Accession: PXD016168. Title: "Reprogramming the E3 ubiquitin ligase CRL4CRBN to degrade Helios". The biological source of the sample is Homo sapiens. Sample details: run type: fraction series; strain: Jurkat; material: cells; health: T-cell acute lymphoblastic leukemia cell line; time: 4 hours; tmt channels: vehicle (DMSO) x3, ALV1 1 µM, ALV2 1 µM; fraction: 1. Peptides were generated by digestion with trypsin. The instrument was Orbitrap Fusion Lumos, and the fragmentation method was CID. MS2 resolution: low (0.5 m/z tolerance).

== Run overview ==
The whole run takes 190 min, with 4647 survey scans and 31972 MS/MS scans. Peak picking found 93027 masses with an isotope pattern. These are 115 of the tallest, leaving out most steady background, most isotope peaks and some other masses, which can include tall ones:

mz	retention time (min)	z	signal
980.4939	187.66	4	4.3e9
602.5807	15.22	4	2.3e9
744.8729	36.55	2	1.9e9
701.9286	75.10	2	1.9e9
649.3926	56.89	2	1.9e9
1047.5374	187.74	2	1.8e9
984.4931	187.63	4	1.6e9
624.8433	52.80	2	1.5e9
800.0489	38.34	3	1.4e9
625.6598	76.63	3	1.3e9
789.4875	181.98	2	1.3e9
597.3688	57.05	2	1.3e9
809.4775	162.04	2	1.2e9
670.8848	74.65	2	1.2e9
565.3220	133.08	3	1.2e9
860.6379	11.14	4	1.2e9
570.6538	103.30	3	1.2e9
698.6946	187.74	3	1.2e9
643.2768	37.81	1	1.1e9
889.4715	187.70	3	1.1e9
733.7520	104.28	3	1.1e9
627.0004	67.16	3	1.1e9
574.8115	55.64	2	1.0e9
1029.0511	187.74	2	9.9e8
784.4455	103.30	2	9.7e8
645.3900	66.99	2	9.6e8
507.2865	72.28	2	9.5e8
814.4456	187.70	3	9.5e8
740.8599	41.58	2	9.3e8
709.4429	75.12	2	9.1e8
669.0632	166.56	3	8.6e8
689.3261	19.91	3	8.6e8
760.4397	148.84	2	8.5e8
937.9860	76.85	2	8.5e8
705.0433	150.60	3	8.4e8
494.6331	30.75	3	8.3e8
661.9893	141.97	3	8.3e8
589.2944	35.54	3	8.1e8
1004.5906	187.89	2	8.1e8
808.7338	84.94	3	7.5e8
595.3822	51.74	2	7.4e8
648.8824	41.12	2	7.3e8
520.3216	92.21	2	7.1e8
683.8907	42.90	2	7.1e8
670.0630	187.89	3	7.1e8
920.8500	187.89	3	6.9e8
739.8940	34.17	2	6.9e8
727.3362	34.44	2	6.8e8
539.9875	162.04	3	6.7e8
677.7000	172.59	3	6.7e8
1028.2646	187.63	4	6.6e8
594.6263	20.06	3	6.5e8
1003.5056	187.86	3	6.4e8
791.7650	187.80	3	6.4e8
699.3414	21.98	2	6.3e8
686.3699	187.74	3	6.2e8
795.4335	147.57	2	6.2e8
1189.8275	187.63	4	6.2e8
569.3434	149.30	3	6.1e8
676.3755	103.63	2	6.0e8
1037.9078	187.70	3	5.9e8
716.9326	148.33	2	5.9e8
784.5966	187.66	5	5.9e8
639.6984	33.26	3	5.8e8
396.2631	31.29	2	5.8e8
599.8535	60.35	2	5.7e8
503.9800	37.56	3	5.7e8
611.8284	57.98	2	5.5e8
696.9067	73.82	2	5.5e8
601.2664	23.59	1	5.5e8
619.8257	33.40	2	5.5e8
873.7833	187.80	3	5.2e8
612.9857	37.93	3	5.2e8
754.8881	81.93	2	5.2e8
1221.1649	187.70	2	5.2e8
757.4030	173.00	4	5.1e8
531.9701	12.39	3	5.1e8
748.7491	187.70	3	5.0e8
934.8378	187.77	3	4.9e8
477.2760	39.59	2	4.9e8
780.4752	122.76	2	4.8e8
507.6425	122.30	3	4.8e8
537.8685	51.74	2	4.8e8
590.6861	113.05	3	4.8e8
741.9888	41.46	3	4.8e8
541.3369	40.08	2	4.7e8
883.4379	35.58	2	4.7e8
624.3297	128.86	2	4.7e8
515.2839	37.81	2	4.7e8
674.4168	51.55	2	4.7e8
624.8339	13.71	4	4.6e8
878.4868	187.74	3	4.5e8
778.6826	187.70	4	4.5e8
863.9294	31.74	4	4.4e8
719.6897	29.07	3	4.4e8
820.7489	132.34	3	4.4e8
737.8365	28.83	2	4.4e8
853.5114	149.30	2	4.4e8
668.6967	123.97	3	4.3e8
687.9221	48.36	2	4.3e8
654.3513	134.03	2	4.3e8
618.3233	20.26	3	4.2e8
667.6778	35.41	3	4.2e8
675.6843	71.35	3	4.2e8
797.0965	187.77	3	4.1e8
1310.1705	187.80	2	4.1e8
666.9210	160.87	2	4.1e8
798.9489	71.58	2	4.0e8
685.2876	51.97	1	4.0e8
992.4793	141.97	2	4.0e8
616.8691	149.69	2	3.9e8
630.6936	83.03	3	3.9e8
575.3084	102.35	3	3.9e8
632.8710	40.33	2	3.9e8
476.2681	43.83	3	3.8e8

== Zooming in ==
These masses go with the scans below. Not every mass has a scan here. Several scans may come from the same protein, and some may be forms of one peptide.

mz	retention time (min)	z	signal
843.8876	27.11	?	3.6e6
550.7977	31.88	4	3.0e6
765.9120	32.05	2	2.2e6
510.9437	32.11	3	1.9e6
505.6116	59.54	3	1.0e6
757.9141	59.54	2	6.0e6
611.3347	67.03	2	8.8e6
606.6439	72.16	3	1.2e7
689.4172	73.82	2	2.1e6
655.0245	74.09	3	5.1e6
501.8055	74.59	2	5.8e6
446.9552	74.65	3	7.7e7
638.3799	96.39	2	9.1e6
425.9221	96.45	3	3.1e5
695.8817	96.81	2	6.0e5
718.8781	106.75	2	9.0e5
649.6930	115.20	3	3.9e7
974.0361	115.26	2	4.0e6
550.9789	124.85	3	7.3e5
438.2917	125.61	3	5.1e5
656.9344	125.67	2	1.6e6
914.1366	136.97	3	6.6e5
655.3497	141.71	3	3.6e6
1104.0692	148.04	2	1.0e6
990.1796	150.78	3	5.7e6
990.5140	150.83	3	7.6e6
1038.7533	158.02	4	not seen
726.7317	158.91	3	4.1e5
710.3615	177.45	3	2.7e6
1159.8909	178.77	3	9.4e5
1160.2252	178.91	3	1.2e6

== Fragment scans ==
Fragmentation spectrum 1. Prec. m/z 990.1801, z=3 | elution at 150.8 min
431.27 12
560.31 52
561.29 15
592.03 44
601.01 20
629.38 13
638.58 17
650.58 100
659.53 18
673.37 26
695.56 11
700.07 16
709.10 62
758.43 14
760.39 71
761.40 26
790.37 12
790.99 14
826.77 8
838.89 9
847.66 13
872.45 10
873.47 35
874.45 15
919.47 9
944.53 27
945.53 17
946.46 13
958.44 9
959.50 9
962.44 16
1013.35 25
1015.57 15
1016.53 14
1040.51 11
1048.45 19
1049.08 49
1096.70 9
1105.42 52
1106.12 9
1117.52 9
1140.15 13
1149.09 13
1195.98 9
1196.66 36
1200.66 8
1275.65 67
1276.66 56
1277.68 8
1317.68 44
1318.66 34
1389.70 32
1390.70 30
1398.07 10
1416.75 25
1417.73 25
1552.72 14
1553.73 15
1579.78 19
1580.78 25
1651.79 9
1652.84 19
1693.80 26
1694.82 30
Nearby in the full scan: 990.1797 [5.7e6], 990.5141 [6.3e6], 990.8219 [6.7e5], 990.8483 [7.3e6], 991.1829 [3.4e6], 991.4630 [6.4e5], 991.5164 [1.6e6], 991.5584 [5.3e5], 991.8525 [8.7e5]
Best hit: [TMT6plex]-QSLAENSGTTVVYNPYAALSIEQQR
P(correct): 0.99
Other possibilities: none
Fragment matches: 431.27 -> y3 | 560.31 -> y4 | 561.29 -> y4 M+1 | 629.38 -> b4 | 638.58 -> y11^2 | 659.53 -> b11^2 | 673.37 -> y5 | 695.56 -> y12^2 | 700.07 -> b12-18^2 | 709.10 -> b12^2 | 758.43 -> b5 | 760.39 -> y6 | 761.40 -> y6 M+1 | 790.37 -> b13^2 | 826.77 -> y14^2 | 847.66 -> b14^2 | 872.45 -> b6 | 873.47 -> y7 | 874.45 -> y7 M+1 | 944.53 -> y8 | 945.53 -> y8 M+1 | 959.50 -> b7 | 1015.57 -> y9 | 1048.45 -> b18^2 | 1049.08 -> y19^2 | 1105.42 -> b19^2 | 1106.12 -> y20^2 | 1117.52 -> b9 | 1200.66 -> b10-18 | 1275.65 -> y11 | 1276.66 -> y11 M+1 | 1317.68 -> b11 | 1318.66 -> b11 M+1 | 1389.70 -> y12 | 1390.70 -> y12 M+1 | 1416.75 -> b12 | 1417.73 -> b12 M+1 | 1552.72 -> y13 | 1553.73 -> y13 M+1 | 1579.78 -> b13 | 1651.79 -> y14 | 1693.80 -> b14 | 1694.82 -> b14 M+1

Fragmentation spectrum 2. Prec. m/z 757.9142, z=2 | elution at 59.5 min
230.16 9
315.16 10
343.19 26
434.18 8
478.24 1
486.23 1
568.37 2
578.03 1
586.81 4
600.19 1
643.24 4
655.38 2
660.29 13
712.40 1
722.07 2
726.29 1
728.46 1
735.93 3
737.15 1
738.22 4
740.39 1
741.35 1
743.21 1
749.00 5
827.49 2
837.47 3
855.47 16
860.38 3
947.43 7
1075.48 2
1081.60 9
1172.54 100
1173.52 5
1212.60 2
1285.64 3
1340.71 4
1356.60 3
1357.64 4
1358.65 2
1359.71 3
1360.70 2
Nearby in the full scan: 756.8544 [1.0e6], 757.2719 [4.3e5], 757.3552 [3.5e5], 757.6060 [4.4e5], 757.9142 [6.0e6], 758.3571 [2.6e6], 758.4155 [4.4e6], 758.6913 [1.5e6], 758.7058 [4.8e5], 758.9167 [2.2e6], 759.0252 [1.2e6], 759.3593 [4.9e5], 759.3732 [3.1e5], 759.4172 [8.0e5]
Best hit: [TMT6plex]-LPQSTVPEMQR
P(correct): 0.99
Other possibilities: none
Fragment matches: 315.16 -> a1 | 343.19 -> b1 | 434.18 -> y3 | 568.37 -> b3 | 586.81 -> y10^2 | 643.24 -> y5-17 | 655.38 -> b4 | 660.29 -> y5 | 741.35 -> y6-18 | 749.00 -> prec-18^2 | 837.47 -> b6-18 | 855.47 -> b6 | 860.38 -> y7 | 947.43 -> y8 | 1081.60 -> b8 | 1172.54 -> y10 | 1173.52 -> y10 M+1 | 1212.60 -> b9 | 1340.71 -> b10

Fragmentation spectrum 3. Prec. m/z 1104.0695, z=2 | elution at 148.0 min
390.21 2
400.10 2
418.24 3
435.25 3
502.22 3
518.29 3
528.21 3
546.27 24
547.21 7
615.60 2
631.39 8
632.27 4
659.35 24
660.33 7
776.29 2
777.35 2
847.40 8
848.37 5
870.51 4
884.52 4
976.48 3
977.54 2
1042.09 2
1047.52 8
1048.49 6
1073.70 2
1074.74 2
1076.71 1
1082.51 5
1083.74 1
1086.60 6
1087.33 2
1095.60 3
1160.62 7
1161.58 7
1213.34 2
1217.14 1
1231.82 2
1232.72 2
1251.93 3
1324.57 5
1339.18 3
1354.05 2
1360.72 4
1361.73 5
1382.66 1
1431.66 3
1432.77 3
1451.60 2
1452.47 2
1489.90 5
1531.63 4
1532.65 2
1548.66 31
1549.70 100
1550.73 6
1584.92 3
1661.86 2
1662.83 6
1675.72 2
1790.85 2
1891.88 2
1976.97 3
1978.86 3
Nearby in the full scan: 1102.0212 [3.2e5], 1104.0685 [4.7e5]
Best hit: [TMT6plex]-STQIPQYLAEAGWTAEGR
P(correct): 0.99
Other possibilities: none
Fragment matches: 390.21 -> a2 | 418.24 -> b2 | 518.29 -> a3 | 528.21 -> b3-18 | 546.27 -> b3 | 547.21 -> b3 M+1 | 631.39 -> a4 | 659.35 -> b4 | 660.33 -> b4 M+1 | 776.29 -> y7 | 847.40 -> y8 | 848.37 -> y8 M+1 | 884.52 -> b6 | 976.48 -> y9 | 977.54 -> y9 M+1 | 1231.82 -> b9 | 1360.72 -> b10 | 1431.66 -> b11 | 1432.77 -> b11 M+1 | 1451.60 -> y13 | 1452.47 -> y13 M+1 | 1531.63 -> y14-17 | 1532.65 -> y14-17 M+1 | 1548.66 -> y14

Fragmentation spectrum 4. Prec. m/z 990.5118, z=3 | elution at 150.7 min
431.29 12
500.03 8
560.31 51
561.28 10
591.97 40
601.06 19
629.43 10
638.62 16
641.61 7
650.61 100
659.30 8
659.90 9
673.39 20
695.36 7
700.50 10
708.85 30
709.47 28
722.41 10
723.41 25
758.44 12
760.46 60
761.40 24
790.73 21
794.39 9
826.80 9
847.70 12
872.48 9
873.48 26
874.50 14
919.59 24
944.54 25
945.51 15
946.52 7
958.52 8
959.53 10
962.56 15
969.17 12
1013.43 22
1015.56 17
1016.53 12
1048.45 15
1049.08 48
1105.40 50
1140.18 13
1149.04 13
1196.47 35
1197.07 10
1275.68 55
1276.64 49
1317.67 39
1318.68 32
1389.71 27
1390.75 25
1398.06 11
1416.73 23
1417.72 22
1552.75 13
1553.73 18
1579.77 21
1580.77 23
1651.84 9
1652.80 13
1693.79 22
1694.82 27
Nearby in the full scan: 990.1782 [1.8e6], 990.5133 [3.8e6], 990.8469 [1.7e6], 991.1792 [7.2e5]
Best hit: [TMT6plex]-QSLAENSGTTVVYNPYAALSIEQQR selected as M+1
P(correct): 0.85
Other possibilities: none
Fragment matches: 431.29 -> y3 | 560.31 -> y4 | 561.28 -> y4 M+1 | 629.43 -> b4 | 638.62 -> y11^2 | 673.39 -> y5 | 695.36 -> y12^2 | 708.85 -> b12^2 | 758.44 -> b5 | 760.46 -> y6 | 761.40 -> y6 M+1 | 790.73 -> b13^2 | 826.80 -> y14^2 | 847.70 -> b14^2 | 872.48 -> b6 | 873.48 -> y7 | 874.50 -> y7 M+1 | 944.54 -> y8 | 945.51 -> y8 M+1 | 959.53 -> b7 | 1015.56 -> y9 | 1048.45 -> b18^2 | 1049.08 -> y19^2 | 1105.40 -> b19^2 | 1196.47 -> b21-18^2 | 1275.68 -> y11 | 1276.64 -> y11 M+1 | 1317.67 -> b11 | 1318.68 -> b11 M+1 | 1389.71 -> y12 | 1390.75 -> y12 M+1 | 1398.06 -> b24^2 | 1416.73 -> b12 | 1417.72 -> b12 M+1 | 1552.75 -> y13 | 1579.77 -> b13 | 1580.77 -> b13 M+1 | 1651.84 -> y14 | 1693.79 -> b14 | 1694.82 -> b14 M+1

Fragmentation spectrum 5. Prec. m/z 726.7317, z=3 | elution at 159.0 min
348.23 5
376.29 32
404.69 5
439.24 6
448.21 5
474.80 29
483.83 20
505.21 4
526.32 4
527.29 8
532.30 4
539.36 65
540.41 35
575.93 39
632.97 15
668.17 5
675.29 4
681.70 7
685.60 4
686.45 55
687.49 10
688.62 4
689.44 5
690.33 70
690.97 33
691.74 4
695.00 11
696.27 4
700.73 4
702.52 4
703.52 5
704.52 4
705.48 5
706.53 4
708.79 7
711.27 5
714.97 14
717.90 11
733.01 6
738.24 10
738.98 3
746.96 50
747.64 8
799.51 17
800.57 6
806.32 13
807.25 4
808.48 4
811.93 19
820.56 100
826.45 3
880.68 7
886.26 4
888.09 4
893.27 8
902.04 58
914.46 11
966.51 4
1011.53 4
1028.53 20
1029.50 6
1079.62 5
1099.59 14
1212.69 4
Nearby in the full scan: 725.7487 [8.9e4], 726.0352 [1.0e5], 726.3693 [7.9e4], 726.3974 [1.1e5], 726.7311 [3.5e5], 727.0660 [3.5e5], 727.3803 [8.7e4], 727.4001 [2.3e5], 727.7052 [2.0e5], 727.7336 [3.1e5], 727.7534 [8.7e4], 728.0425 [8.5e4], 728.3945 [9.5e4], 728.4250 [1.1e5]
Best hit: [TMT6plex]-C[Carbamidomethyl]HPAISAIANDLFYK[TMT6plex]
P(correct): 0.99
Other possibilities: none
Fragment matches: 348.23 -> b4^2 | 376.29 -> y1 | 404.69 -> b5^2 | 448.21 -> b6^2 | 474.80 -> b7-18^2 | 483.83 -> b7^2 | 527.29 -> b2 | 539.36 -> y2 | 575.93 -> b9^2 | 632.97 -> b10^2 | 686.45 -> y3 | 687.49 -> y3 M+1 | 690.33 -> b11^2 | 738.24 -> b12-18^2 or b12-17^2 | 746.96 -> b12^2 | 799.51 -> y4 | 800.57 -> y4 M+1 | 808.48 -> b5 | 820.56 -> b13^2 | 826.45 -> y13^2 | 902.04 -> b14^2 | 914.46 -> y5 | 966.51 -> b7 | 1011.53 -> y6-17 | 1028.53 -> y6 | 1029.50 -> y6 M+1 | 1079.62 -> b8 | 1099.59 -> y7 | 1212.69 -> y8

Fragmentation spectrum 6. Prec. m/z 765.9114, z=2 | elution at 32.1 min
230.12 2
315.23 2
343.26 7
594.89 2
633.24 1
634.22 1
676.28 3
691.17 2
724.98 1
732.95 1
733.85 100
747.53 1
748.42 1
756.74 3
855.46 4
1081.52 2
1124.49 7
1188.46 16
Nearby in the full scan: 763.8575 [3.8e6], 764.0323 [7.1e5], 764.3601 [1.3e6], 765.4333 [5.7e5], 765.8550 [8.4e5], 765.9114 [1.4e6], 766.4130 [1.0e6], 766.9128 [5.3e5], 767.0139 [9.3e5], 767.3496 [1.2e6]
Relative to scan 2, the neutral mass is about 15.99 Da heavier. Shared peaks include that scan's b1, b6 and b8. Moved by the same mass: scan 2's y5 to 676.28, y10 to 1188.46.
Best hit: [TMT6plex]-LPQSTVPEM[Oxidation]QR
P(correct): 0.90
Other possibilities: none
Fragment matches: 315.23 -> a1 | 343.26 -> b1 | 676.28 -> y5 | 756.74 -> prec-18^2 | 855.46 -> b6 | 1081.52 -> b8 | 1188.46 -> y10

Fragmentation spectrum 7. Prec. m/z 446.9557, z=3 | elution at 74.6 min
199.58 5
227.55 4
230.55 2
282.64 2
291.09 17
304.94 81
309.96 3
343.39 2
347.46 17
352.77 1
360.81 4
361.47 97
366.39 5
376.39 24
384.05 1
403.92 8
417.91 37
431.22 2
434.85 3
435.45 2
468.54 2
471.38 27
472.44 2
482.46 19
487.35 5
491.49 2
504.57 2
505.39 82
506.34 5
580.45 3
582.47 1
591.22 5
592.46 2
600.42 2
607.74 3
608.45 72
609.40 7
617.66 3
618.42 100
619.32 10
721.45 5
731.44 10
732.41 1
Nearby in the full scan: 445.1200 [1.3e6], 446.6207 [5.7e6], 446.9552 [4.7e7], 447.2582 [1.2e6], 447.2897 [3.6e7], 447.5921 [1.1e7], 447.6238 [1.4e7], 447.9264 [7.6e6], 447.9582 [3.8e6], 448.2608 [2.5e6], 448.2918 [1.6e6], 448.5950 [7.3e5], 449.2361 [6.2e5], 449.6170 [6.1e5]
Best hit: [TMT6plex]-LQHLLEK[TMT6plex]
P(correct): 0.99
Other possibilities: none
Fragment matches: 304.94 -> b3^2 | 309.96 -> y3^2 | 343.39 -> b1 | 361.47 -> b4^2 | 366.39 -> y4^2 | 376.39 -> y1 | 417.91 -> b5^2 | 434.85 -> y5^2 | 471.38 -> b2 | 472.44 -> b2 M+1 | 482.46 -> b6^2 | 487.35 -> y2-18 | 505.39 -> y2 | 506.34 -> y2 M+1 | 580.45 -> a3 | 608.45 -> b3 | 609.40 -> b3 M+1 | 618.42 -> y3 | 619.32 -> y3 M+1 | 721.45 -> b4 | 731.44 -> y4 | 732.41 -> y4 M+1

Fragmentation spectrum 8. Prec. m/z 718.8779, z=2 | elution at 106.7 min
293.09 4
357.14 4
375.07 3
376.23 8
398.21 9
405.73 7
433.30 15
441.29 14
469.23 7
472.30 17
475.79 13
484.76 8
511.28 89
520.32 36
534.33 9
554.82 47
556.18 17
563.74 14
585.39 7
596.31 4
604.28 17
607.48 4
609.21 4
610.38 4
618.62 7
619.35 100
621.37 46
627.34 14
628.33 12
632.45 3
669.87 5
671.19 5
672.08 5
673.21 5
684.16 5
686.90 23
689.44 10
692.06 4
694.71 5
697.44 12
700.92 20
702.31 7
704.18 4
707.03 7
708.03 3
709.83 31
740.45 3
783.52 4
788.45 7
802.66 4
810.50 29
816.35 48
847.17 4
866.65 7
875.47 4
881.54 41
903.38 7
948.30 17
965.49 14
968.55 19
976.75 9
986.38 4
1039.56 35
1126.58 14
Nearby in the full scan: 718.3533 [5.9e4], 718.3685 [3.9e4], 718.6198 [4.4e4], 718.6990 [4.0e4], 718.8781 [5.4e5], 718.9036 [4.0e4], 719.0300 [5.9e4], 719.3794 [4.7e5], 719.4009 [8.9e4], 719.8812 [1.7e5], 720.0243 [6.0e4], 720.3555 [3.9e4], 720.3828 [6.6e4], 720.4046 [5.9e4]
Best hit: [TMT6plex]-LEPQIASASEY
P(correct): 0.99
Other possibilities: none
Fragment matches: 293.09 -> y2-18 | 398.21 -> y3 | 469.23 -> y4 | 472.30 -> b2 | 556.18 -> y5 | 609.21 -> y6-18 | 627.34 -> y6 | 697.44 -> b4 | 709.83 -> prec-18^2 | 740.45 -> y7 | 810.50 -> b5 | 881.54 -> b6 | 965.49 -> y9 | 968.55 -> b7 | 1039.56 -> b8 | 1126.58 -> b9

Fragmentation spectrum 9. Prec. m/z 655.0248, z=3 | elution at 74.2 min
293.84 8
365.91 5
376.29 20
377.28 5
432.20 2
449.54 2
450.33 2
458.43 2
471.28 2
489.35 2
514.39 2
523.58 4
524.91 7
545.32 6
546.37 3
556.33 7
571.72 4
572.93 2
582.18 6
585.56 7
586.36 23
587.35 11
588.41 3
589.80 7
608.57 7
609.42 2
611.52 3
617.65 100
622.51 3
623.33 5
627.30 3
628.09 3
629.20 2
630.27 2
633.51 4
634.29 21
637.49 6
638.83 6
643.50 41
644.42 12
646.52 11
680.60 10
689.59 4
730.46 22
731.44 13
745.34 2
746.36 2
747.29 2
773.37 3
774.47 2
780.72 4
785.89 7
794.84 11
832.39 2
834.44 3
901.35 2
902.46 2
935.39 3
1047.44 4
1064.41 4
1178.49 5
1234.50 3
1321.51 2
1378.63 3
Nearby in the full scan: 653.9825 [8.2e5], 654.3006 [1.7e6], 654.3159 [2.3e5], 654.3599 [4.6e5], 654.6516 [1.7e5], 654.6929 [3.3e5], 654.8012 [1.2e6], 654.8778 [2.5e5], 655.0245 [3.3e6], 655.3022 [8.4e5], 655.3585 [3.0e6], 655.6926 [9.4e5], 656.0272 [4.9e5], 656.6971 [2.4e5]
Best hit: [TMT6plex]-SDLIDQM[Oxidation]NASGPIK[TMT6plex]
P(correct): 0.99
Other possibilities: none
Fragment matches: 376.29 -> y1 | 377.28 -> y1 M+1 | 432.20 -> b2 | 458.43 -> y7^2 | 489.35 -> y2 | 524.91 -> b7^2 | 545.32 -> b3 | 586.36 -> y3 | 587.35 -> y3 M+1 | 617.65 -> b9^2 | 643.50 -> y4 | 644.42 -> y4 M+1 | 680.60 -> b11-18^2 | 730.46 -> y5 | 731.44 -> y5 M+1 | 773.37 -> b5 | 794.84 -> b13^2

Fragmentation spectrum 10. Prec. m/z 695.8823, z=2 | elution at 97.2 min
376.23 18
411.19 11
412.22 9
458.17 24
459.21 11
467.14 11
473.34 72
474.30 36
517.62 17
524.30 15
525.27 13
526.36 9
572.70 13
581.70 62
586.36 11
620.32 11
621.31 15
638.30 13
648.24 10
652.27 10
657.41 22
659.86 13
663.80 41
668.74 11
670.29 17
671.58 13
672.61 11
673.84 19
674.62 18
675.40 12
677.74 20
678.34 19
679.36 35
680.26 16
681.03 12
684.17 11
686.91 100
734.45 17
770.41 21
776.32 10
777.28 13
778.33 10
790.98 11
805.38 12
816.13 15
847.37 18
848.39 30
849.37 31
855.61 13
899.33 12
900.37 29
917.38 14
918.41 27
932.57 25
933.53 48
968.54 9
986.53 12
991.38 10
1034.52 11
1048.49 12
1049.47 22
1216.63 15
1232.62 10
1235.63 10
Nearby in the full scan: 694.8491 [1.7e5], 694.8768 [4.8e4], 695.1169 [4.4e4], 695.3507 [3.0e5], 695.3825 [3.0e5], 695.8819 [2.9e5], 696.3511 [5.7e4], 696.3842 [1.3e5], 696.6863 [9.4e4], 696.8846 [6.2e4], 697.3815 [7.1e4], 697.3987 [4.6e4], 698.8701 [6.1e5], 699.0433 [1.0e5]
Best hit: [TMT6plex]-GLWAISETER
P(correct): 0.98
Other possibilities: none
Fragment matches: 586.36 -> b3 | 621.31 -> y5 | 657.41 -> b4 | 686.91 -> prec-18^2 | 734.45 -> y6 | 770.41 -> b5 | 805.38 -> y7 | 968.54 -> b7-18 | 986.53 -> b7 | 991.38 -> y8 | 1216.63 -> b9

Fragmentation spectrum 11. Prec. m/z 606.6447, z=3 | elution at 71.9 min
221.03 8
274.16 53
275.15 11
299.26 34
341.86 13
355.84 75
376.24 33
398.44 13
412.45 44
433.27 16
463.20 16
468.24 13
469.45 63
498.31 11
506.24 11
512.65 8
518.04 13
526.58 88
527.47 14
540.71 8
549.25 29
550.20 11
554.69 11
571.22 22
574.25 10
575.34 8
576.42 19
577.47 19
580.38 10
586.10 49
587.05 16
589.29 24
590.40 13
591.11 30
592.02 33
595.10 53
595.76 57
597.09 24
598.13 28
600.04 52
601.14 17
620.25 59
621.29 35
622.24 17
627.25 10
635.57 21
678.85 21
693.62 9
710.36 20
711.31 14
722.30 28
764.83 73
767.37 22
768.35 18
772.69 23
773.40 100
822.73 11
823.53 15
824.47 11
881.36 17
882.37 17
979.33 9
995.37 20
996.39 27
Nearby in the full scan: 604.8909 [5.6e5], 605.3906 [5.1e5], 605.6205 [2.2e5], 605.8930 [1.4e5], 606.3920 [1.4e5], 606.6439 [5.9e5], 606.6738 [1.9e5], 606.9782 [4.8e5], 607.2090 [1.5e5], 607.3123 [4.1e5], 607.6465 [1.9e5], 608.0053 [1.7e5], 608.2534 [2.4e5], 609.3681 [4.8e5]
Best hit: [TMT6plex]-THELLNNFAC[Carbamidomethyl]DVR
P(correct): 0.99
Other possibilities: none
Fragment matches: 274.16 -> y2 | 299.26 -> b3^2 | 355.84 -> b4^2 | 412.45 -> b5^2 | 468.24 -> b2 | 469.45 -> b6^2 | 498.31 -> y8^2 | 526.58 -> b7^2 | 549.25 -> y4 | 550.20 -> y4 M+1 | 554.69 -> y9^2 | 600.04 -> b8^2 | 620.25 -> y5 | 635.57 -> b9^2 | 710.36 -> b4 | 767.37 -> y6 | 822.73 -> b12^2 | 823.53 -> b5 | 881.36 -> y7 | 995.37 -> y8

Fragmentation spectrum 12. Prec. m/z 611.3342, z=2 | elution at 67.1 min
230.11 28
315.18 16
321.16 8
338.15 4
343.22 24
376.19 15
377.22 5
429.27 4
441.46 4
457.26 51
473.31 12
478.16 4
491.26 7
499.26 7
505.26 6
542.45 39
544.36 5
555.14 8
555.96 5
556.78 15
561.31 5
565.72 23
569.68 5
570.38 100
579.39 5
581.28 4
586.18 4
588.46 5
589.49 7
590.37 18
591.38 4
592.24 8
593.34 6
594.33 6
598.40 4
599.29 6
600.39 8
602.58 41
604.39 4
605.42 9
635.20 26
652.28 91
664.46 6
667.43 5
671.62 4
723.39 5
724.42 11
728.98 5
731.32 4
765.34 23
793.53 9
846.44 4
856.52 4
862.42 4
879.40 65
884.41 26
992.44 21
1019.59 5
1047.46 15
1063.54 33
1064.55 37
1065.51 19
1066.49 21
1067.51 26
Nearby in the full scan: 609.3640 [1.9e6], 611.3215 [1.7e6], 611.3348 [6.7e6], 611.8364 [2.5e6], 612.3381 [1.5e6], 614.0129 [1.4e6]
Best hit: [TMT6plex]-LNIPGC[Carbamidomethyl]YR
P(correct): 0.99
Other possibilities: none
Fragment matches: 315.18 -> a1 | 321.16 -> y2-17 | 338.15 -> y2 | 343.22 -> b1 | 429.27 -> a2 | 457.26 -> b2 | 542.45 -> a3 | 555.14 -> y4 | 570.38 -> b3 | 602.58 -> prec-18^2 | 635.20 -> y5-17 | 652.28 -> y5 | 667.43 -> b4 | 724.42 -> b5 | 765.34 -> y6 | 862.42 -> y7-17 | 879.40 -> y7 | 884.41 -> b6 | 1047.46 -> b7

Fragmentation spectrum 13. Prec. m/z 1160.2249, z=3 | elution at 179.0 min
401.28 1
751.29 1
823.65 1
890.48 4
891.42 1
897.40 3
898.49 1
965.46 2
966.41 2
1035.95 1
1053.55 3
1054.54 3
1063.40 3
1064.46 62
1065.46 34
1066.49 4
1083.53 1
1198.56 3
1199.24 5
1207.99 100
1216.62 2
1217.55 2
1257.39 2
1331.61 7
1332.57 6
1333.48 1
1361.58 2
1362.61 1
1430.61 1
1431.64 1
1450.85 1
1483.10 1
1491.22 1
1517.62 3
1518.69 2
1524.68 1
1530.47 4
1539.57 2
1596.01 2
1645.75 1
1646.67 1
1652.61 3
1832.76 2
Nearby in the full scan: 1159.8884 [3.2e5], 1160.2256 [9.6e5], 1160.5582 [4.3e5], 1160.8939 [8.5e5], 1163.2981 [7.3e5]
Best hit: [TMT6plex]-FDSEQEVPPGTTESVQSVDYYC[Carbamidomethyl]DTIILR selected as M+1
P(correct): 0.85
Other possibilities: none
Fragment matches: 401.28 -> y3 | 890.48 -> y7 | 891.42 -> y7 M+1 | 965.46 -> b6 | 1053.55 -> y8 | 1054.54 -> y8 M+1 | 1064.46 -> b7 | 1065.46 -> b7 M+1 | 1207.99 -> y21^2 | 1216.62 -> y9 | 1217.55 -> y9 M+1 | 1331.61 -> y10 | 1332.57 -> y10 M+1 | 1596.01 -> b26^2 | 1645.75 -> y13

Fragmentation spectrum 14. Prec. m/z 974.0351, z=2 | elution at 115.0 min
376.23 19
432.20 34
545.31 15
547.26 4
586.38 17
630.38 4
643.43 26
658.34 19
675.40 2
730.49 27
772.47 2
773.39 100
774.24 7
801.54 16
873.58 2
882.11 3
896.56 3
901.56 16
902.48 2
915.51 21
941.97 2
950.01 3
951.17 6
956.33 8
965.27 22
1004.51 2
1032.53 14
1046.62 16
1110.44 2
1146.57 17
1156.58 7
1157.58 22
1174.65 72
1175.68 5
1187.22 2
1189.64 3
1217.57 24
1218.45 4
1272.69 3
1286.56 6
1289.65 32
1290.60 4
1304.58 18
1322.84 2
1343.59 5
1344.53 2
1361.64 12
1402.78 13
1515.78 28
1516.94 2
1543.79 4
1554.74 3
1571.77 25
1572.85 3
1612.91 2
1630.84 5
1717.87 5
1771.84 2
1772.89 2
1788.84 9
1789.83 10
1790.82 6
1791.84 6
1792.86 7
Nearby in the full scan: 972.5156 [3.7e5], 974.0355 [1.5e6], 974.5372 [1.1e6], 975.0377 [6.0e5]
Relative to scan 9, this peptide measures about 16.00 Da lighter. Shared peaks include that scan's b2, b3, b5, y1, y3, y4 and y5.
Best hit: [TMT6plex]-SDLIDQMNASGPIK[TMT6plex]
P(correct): 0.99
Other possibilities: none
Fragment matches: 376.23 -> y1 | 432.20 -> b2 | 545.31 -> b3 | 586.38 -> y3 | 630.38 -> a4 | 643.43 -> y4 | 658.34 -> b4 | 730.49 -> y5 | 773.39 -> b5 | 774.24 -> b5 M+1 | 801.54 -> y6 | 873.58 -> a6 | 901.56 -> b6 | 902.48 -> b6 M+1 | 915.51 -> y7 | 965.27 -> prec-18^2 | 1004.51 -> a7 | 1032.53 -> b7 | 1046.62 -> y8 | 1146.57 -> b8 | 1156.58 -> y9-18 | 1157.58 -> y9-17 | 1174.65 -> y9 | 1175.68 -> y9 M+1 | 1189.64 -> a9 | 1217.57 -> b9 | 1218.45 -> b9 M+1 | 1272.69 -> y10-17 | 1286.56 -> b10-18 | 1289.65 -> y10 | 1290.60 -> y10 M+1 | 1304.58 -> b10 | 1343.59 -> b11-18 | 1361.64 -> b11 | 1402.78 -> y11 | 1515.78 -> y12 | 1516.94 -> y12 M+1 | 1543.79 -> a13 | 1554.74 -> b13-17 | 1571.77 -> b13 | 1572.85 -> b13 M+1 | 1612.91 -> y13-18 | 1630.84 -> y13

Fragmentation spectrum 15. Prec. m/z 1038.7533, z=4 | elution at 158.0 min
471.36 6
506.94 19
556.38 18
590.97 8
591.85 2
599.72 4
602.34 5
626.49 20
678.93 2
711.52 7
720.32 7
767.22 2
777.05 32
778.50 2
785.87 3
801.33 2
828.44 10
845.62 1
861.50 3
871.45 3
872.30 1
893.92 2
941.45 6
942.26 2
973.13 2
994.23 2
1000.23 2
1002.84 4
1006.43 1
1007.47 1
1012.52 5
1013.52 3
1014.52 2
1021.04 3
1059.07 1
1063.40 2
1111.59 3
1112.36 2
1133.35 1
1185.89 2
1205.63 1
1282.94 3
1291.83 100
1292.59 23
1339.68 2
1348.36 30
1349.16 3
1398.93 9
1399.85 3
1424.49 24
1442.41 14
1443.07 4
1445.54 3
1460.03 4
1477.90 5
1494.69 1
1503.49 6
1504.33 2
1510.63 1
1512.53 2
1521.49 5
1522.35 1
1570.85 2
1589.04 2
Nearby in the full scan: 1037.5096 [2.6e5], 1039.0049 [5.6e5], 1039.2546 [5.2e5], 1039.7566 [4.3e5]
Best hit: [TMT6plex]-EENPEIAVSASTIPEQIQSLSVHDSQGPPN[Deamidated]ANEDYR
P(correct): 0.65
Other possibilities: [TMT6plex]-EENPEIAVSASTIPEQIQSLSVHDSQGPPNAN[Deamidated]EDYR - 0.15; [TMT6plex]-EENPEIAVSASTIPEQIQSLSVHDSQ[Deamidated]GPPNANEDYR - 0.05
Fragment matches, assuming the first: 506.94 -> b7^2 | 556.38 -> b8^2 | 602.34 -> b3 | 626.49 -> b10-18^2 | 777.05 -> b13-18^2 | 828.44 -> b5 | 941.45 -> b6 | 942.26 -> b6 M+1 | 1012.52 -> b7 | 1013.52 -> b7 M+1 | 1111.59 -> b8 | 1291.83 -> y23^2 | 1348.36 -> y24^2 | 1398.93 -> y25^2 | 1442.41 -> y26^2 | 1445.54 -> y13-18 | 1477.90 -> y27^2 | 1521.49 -> y28^2 | 1570.85 -> b13

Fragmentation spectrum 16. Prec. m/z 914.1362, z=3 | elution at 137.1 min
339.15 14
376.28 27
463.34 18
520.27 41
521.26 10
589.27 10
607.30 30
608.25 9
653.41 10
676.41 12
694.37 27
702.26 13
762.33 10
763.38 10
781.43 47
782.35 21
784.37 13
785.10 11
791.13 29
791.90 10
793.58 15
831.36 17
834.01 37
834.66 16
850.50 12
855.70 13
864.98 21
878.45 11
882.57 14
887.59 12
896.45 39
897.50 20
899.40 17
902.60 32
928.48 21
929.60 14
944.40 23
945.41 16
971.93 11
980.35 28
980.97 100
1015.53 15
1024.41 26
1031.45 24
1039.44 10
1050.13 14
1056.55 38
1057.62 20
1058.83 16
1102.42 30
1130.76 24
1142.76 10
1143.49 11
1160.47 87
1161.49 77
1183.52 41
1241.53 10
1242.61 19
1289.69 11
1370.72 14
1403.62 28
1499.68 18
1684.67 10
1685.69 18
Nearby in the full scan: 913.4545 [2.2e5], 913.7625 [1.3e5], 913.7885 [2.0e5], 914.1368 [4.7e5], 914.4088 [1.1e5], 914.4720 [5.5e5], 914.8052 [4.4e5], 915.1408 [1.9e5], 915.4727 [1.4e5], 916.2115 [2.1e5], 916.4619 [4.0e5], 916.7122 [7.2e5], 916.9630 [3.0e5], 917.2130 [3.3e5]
Best hit: [TMT6plex]-EDEVELSEPLQSVQFSSSGSK[TMT6plex]
P(correct): 0.99
Other possibilities: none
Fragment matches: 376.28 -> y1 | 463.34 -> y2 | 520.27 -> y3 | 521.26 -> y3 M+1 | 589.27 -> y4-18 | 607.30 -> y4 | 608.25 -> y4 M+1 | 694.37 -> y5 | 702.26 -> b4 | 763.38 -> y6-18 | 781.43 -> y6 | 782.35 -> y6 M+1 | 784.37 -> b12-18^2 | 791.13 -> y13^2 | 793.58 -> b12^2 | 831.36 -> b5 | 834.01 -> b13-18^2 | 855.70 -> y14^2 | 899.40 -> y15^2 | 928.48 -> y7 | 929.60 -> y7 M+1 | 944.40 -> b6 | 945.41 -> b6 M+1 | 980.97 -> b15^2 | 1031.45 -> b7 | 1039.44 -> y8-17 | 1056.55 -> y8 | 1057.62 -> y8 M+1 | 1130.76 -> b19-18^2 | 1160.47 -> b8 | 1161.49 -> b8 M+1 | 1183.52 -> b20^2 | 1242.61 -> y10 | 1370.72 -> y11 or b10 | 1684.67 -> b13

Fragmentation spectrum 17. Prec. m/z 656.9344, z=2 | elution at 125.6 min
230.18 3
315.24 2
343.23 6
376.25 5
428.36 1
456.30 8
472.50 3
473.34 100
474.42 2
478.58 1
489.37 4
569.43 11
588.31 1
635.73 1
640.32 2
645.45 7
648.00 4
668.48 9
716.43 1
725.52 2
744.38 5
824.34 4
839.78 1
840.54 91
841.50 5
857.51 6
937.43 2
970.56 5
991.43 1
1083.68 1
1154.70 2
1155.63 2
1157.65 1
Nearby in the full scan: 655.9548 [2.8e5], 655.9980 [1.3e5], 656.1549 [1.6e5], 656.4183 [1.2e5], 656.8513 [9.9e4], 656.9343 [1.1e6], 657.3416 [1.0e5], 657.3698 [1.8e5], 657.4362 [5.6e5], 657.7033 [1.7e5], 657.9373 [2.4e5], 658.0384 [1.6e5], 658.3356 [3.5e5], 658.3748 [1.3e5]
Best hit: [TMT6plex]-LILVGDPK[TMT6plex]
P(correct): 0.99
Other possibilities: none
Fragment matches: 315.24 -> a1 | 343.23 -> b1 | 376.25 -> y1 | 428.36 -> a2 | 456.30 -> b2 | 473.34 -> y2 | 474.42 -> y2 M+1 | 569.43 -> b3 | 588.31 -> y3 | 645.45 -> y4 | 648.00 -> prec-18^2 | 668.48 -> b4 | 725.52 -> b5 | 744.38 -> y5 | 840.54 -> b6 | 841.50 -> b6 M+1 | 857.51 -> y6 | 970.56 -> y7

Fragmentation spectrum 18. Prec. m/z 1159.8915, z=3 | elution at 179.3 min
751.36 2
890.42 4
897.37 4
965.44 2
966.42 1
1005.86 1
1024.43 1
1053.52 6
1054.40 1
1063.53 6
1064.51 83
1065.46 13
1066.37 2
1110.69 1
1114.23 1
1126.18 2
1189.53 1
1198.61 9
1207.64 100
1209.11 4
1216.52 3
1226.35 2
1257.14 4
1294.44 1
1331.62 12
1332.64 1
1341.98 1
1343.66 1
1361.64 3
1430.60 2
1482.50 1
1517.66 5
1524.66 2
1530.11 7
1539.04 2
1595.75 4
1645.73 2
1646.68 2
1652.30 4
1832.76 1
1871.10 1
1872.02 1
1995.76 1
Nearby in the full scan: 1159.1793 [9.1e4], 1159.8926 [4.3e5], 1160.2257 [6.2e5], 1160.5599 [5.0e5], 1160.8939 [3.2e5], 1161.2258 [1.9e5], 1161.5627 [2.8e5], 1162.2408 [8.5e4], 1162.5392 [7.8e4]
Best hit: [TMT6plex]-FDSEQEVPPGTTESVQSVDYYC[Carbamidomethyl]DTIILR
P(correct): 0.90
Other possibilities: none
Fragment matches: 890.42 -> y7 | 965.44 -> b6 | 1053.52 -> y8 | 1054.40 -> y8 M+1 | 1064.51 -> b7 | 1065.46 -> b7 M+1 | 1198.61 -> y21-18^2 or y9-18 | 1207.64 -> y21^2 | 1216.52 -> y9 | 1257.14 -> y22^2 | 1331.62 -> y10 | 1332.64 -> y10 M+1 | 1530.11 -> b25-18^2 | 1539.04 -> b25^2 | 1595.75 -> b26^2 | 1645.73 -> y13 | 1652.30 -> b27^2

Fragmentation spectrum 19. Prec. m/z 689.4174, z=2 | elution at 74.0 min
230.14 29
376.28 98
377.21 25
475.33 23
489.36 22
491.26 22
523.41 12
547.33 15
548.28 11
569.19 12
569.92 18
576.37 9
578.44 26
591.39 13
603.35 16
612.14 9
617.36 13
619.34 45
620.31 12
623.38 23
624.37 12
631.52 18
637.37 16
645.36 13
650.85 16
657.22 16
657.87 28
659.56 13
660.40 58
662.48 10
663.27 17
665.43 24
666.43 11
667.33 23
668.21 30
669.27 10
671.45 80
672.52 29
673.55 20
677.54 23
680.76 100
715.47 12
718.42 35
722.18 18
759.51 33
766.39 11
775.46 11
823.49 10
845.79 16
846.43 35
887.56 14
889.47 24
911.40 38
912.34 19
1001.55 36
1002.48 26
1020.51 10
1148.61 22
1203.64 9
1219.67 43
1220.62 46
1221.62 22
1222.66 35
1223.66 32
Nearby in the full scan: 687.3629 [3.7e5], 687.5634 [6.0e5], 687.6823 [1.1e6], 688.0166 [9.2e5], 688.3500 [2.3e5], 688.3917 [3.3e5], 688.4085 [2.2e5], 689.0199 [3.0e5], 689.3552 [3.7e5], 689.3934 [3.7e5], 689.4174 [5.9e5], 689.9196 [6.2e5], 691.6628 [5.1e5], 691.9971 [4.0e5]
Best hit: [TMT6plex]-FNQVGNLK[TMT6plex]
P(correct): 0.99
Other possibilities: none
Fragment matches: 376.28 -> y1 | 377.21 -> b1 | 489.36 -> y2 | 491.26 -> b2 | 591.39 -> a3 | 603.35 -> y3 | 619.34 -> b3 | 620.31 -> b3 M+1 | 660.40 -> y4 | 680.76 -> prec-18^2 | 718.42 -> b4 | 759.51 -> y5 | 775.46 -> b5 | 887.56 -> y6 | 889.47 -> b6 | 1001.55 -> y7

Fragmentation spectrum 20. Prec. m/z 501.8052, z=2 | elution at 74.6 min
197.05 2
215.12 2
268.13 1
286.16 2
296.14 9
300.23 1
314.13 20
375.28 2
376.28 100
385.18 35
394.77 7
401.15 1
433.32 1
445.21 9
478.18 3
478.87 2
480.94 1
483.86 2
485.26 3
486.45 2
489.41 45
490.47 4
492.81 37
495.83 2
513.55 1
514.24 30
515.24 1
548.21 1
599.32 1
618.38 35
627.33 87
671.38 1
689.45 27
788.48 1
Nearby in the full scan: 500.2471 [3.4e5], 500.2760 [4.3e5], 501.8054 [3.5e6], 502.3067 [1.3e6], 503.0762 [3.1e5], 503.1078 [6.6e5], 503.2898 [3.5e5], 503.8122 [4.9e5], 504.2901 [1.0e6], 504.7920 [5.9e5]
Best hit: [Acetyl]-ATVAELK[TMT6plex]
P(correct): 0.50
Other possibilities: [Acetyl]-ATVAEIK[TMT6plex] - 0.50
Fragment matches, assuming the first: 296.14 -> b3-18 | 314.13 -> b3 | 376.28 -> y1 | 385.18 -> b4 | 394.77 -> y5^2 | 445.21 -> y6^2 | 489.41 -> y2 | 490.47 -> y2 M+1 | 492.81 -> prec-18^2 | 514.24 -> b5 | 515.24 -> b5 M+1 | 618.38 -> y3 | 627.33 -> b6 | 689.45 -> y4

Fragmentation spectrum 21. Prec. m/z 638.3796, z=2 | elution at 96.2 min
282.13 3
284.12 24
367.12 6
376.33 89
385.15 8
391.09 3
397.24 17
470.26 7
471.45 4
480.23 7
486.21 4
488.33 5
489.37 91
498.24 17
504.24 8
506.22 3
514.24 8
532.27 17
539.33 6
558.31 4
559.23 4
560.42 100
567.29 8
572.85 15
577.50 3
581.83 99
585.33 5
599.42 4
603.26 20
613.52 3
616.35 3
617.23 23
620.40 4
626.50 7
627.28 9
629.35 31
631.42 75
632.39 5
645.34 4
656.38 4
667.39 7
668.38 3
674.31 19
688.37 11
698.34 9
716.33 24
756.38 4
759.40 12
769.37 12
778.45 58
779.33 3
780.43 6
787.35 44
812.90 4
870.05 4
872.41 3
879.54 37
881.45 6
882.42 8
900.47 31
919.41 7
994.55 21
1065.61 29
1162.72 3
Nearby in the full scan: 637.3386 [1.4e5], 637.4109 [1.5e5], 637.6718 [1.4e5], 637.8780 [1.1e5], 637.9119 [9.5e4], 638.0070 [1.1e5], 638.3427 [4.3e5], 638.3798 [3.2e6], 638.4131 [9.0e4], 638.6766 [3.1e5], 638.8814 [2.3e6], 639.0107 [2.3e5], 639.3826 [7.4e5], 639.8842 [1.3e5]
Best hit: IPADTFAALK[TMT6plex]
P(correct): 0.99
Other possibilities: none
Fragment matches: 282.13 -> b3 | 376.33 -> y1 | 397.24 -> b4 | 470.26 -> a5 | 480.23 -> b5-18 | 489.37 -> y2 | 498.24 -> b5 | 560.42 -> y3 | 572.85 -> y9-18^2 | 581.83 -> y9^2 | 627.28 -> b6-18 | 629.35 -> prec-18^2 | 631.42 -> y4 | 632.39 -> y4 M+1 | 645.34 -> b6 | 688.37 -> a7 | 698.34 -> b7-18 | 716.33 -> b7 | 759.40 -> a8 | 769.37 -> b8-18 | 778.45 -> y5 | 779.33 -> y5 M+1 | 787.35 -> b8 | 879.54 -> y6 | 882.42 -> b9-18 | 900.47 -> b9 | 994.55 -> y7 | 1065.61 -> y8 | 1162.72 -> y9

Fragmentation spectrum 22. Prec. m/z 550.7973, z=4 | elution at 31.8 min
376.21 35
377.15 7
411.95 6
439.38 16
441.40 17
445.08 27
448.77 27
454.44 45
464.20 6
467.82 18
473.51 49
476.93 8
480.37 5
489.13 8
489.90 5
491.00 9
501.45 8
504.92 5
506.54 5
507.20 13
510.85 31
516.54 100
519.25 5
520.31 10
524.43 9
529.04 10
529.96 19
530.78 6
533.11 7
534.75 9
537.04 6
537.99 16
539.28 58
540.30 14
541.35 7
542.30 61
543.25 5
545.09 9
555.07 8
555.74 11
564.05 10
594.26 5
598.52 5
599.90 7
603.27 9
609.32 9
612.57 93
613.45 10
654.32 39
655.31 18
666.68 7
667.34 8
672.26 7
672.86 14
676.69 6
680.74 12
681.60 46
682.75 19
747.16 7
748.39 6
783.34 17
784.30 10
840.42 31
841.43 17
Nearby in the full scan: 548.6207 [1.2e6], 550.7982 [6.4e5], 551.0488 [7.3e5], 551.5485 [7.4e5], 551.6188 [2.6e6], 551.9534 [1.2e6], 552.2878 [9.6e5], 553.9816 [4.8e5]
Best hit: unidentified

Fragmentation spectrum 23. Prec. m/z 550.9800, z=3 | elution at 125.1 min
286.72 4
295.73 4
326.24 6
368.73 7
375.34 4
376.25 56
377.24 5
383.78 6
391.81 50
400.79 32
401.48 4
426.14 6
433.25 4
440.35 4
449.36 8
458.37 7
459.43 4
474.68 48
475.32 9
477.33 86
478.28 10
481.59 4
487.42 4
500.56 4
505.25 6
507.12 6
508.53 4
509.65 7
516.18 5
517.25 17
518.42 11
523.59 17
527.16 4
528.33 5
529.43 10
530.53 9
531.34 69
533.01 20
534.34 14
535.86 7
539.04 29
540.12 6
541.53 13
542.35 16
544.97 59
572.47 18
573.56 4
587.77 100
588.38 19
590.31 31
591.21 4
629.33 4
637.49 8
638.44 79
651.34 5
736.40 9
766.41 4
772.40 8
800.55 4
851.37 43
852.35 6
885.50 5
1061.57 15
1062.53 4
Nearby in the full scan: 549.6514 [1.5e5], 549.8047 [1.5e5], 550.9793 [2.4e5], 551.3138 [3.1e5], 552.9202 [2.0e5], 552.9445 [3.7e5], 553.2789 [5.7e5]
Best hit: [TMT6plex]-EM[Oxidation]MVDPLLTK[TMT6plex]
P(correct): 0.50
Other possibilities: [TMT6plex]-EMM[Oxidation]VDPLLTK[TMT6plex] - 0.45
Fragment matches, assuming the first: 295.73 -> y3^2 | 376.25 -> y1 | 377.24 -> y1 M+1 | 400.79 -> y5^2 | 426.14 -> b5^2 | 449.36 -> y6-18^2 | 458.37 -> y6^2 | 474.68 -> b6^2 | 477.33 -> y2 | 531.34 -> b7^2 | 544.97 -> prec-18^3 | 572.47 -> y3-18 | 587.77 -> b8^2 | 590.31 -> y3 | 591.21 -> y3 M+1 | 629.33 -> b9-18^2 | 638.44 -> b9^2 | 736.40 -> b4 | 800.55 -> y5 | 851.37 -> b5 | 852.35 -> b5 M+1 | 1061.57 -> b7 | 1062.53 -> b7 M+1

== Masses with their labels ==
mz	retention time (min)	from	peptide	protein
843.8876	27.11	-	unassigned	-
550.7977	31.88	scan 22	unassigned	-
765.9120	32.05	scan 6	[TMT6plex]-LPQSTVPEM[Oxidation]QR	DHX35
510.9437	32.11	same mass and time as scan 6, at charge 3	[TMT6plex]-LPQSTVPEM[Oxidation]QR	DHX35
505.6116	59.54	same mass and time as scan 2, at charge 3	[TMT6plex]-LPQSTVPEMQR	DHX35
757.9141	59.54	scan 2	[TMT6plex]-LPQSTVPEMQR	DHX35
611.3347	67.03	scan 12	[TMT6plex]-LNIPGC[Carbamidomethyl]YR	PUS7L
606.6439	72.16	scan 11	[TMT6plex]-THELLNNFAC[Carbamidomethyl]DVR	PUS7L
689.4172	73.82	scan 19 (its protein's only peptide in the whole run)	[TMT6plex]-FNQVGNLK[TMT6plex]	ZBTB17 (rests on one peptide)
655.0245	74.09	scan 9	[TMT6plex]-SDLIDQM[Oxidation]NASGPIK[TMT6plex]	HELLS
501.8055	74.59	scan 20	[Acetyl]-ATVAELK[TMT6plex] (I or L uncertain)	SEC63 (or a close relative)
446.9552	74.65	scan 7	[TMT6plex]-LQHLLEK[TMT6plex]	HELLS
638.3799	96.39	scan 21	IPADTFAALK[TMT6plex]	IQGAP1
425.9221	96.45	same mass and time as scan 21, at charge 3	IPADTFAALK[TMT6plex]	IQGAP1
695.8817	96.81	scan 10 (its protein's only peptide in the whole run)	[TMT6plex]-GLWAISETER	SHPRH (rests on one peptide)
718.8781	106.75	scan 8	[TMT6plex]-LEPQIASASEY	PLIN3
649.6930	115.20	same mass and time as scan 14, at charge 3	[TMT6plex]-SDLIDQMNASGPIK[TMT6plex]	HELLS
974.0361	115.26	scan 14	[TMT6plex]-SDLIDQMNASGPIK[TMT6plex]	HELLS
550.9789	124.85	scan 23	[TMT6plex]-EM[Oxidation]MVDPLLTK[TMT6plex] (site uncertain)	DHX35
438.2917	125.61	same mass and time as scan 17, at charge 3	[TMT6plex]-LILVGDPK[TMT6plex]	ZGRF1 (or a close relative)
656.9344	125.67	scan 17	[TMT6plex]-LILVGDPK[TMT6plex]	ZGRF1 (or a close relative)
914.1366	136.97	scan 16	[TMT6plex]-EDEVELSEPLQSVQFSSSGSK[TMT6plex]	ZGRF1
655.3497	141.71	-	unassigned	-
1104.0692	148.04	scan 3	[TMT6plex]-STQIPQYLAEAGWTAEGR	DHX35
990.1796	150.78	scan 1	[TMT6plex]-QSLAENSGTTVVYNPYAALSIEQQR	DHX35
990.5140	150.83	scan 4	[TMT6plex]-QSLAENSGTTVVYNPYAALSIEQQR selected as M+1	DHX35
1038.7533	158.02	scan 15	[TMT6plex]-EENPEIAVSASTIPEQIQSLSVHDSQGPPN[Deamidated]ANEDYR (site uncertain)	STK39
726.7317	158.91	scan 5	[TMT6plex]-C[Carbamidomethyl]HPAISAIANDLFYK[TMT6plex]	ZGRF1
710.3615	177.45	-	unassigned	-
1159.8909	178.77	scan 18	[TMT6plex]-FDSEQEVPPGTTESVQSVDYYC[Carbamidomethyl]DTIILR	RBM5
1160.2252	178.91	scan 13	[TMT6plex]-FDSEQEVPPGTTESVQSVDYYC[Carbamidomethyl]DTIILR selected as M+1	RBM5

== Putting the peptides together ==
- Scans 1, 2, 3, 4, 6 and 23: 4 peptides of Probable ATP-dependent RNA helicase DHX35 (DHX35, Q9H5Z1). These scans cover residues 27-51, 84-101, 160-169 and 414-424 of its 703 residues.
- Scans 5, 16 and 17: 3 peptides of 5'-3' DNA helicase ZGRF1 (ZGRF1, Q86YA3). These scans cover residues 893-913, 1831-1838 and 1879-1893 of its 2104 residues. 1 of the peptides could also come from a close relative.
- Scans 7, 9 and 14: 2 peptides of Lymphoid-specific helicase (HELLS, Q9NRZ9). These scans cover residues 68-74 and 804-817 of its 838 residues.
- Scans 11 and 12: 2 peptides of Pseudouridylate synthase PUS7L (PUS7L, Q9H0K6). These scans cover residues 133-145 and 635-642 of its 701 residues.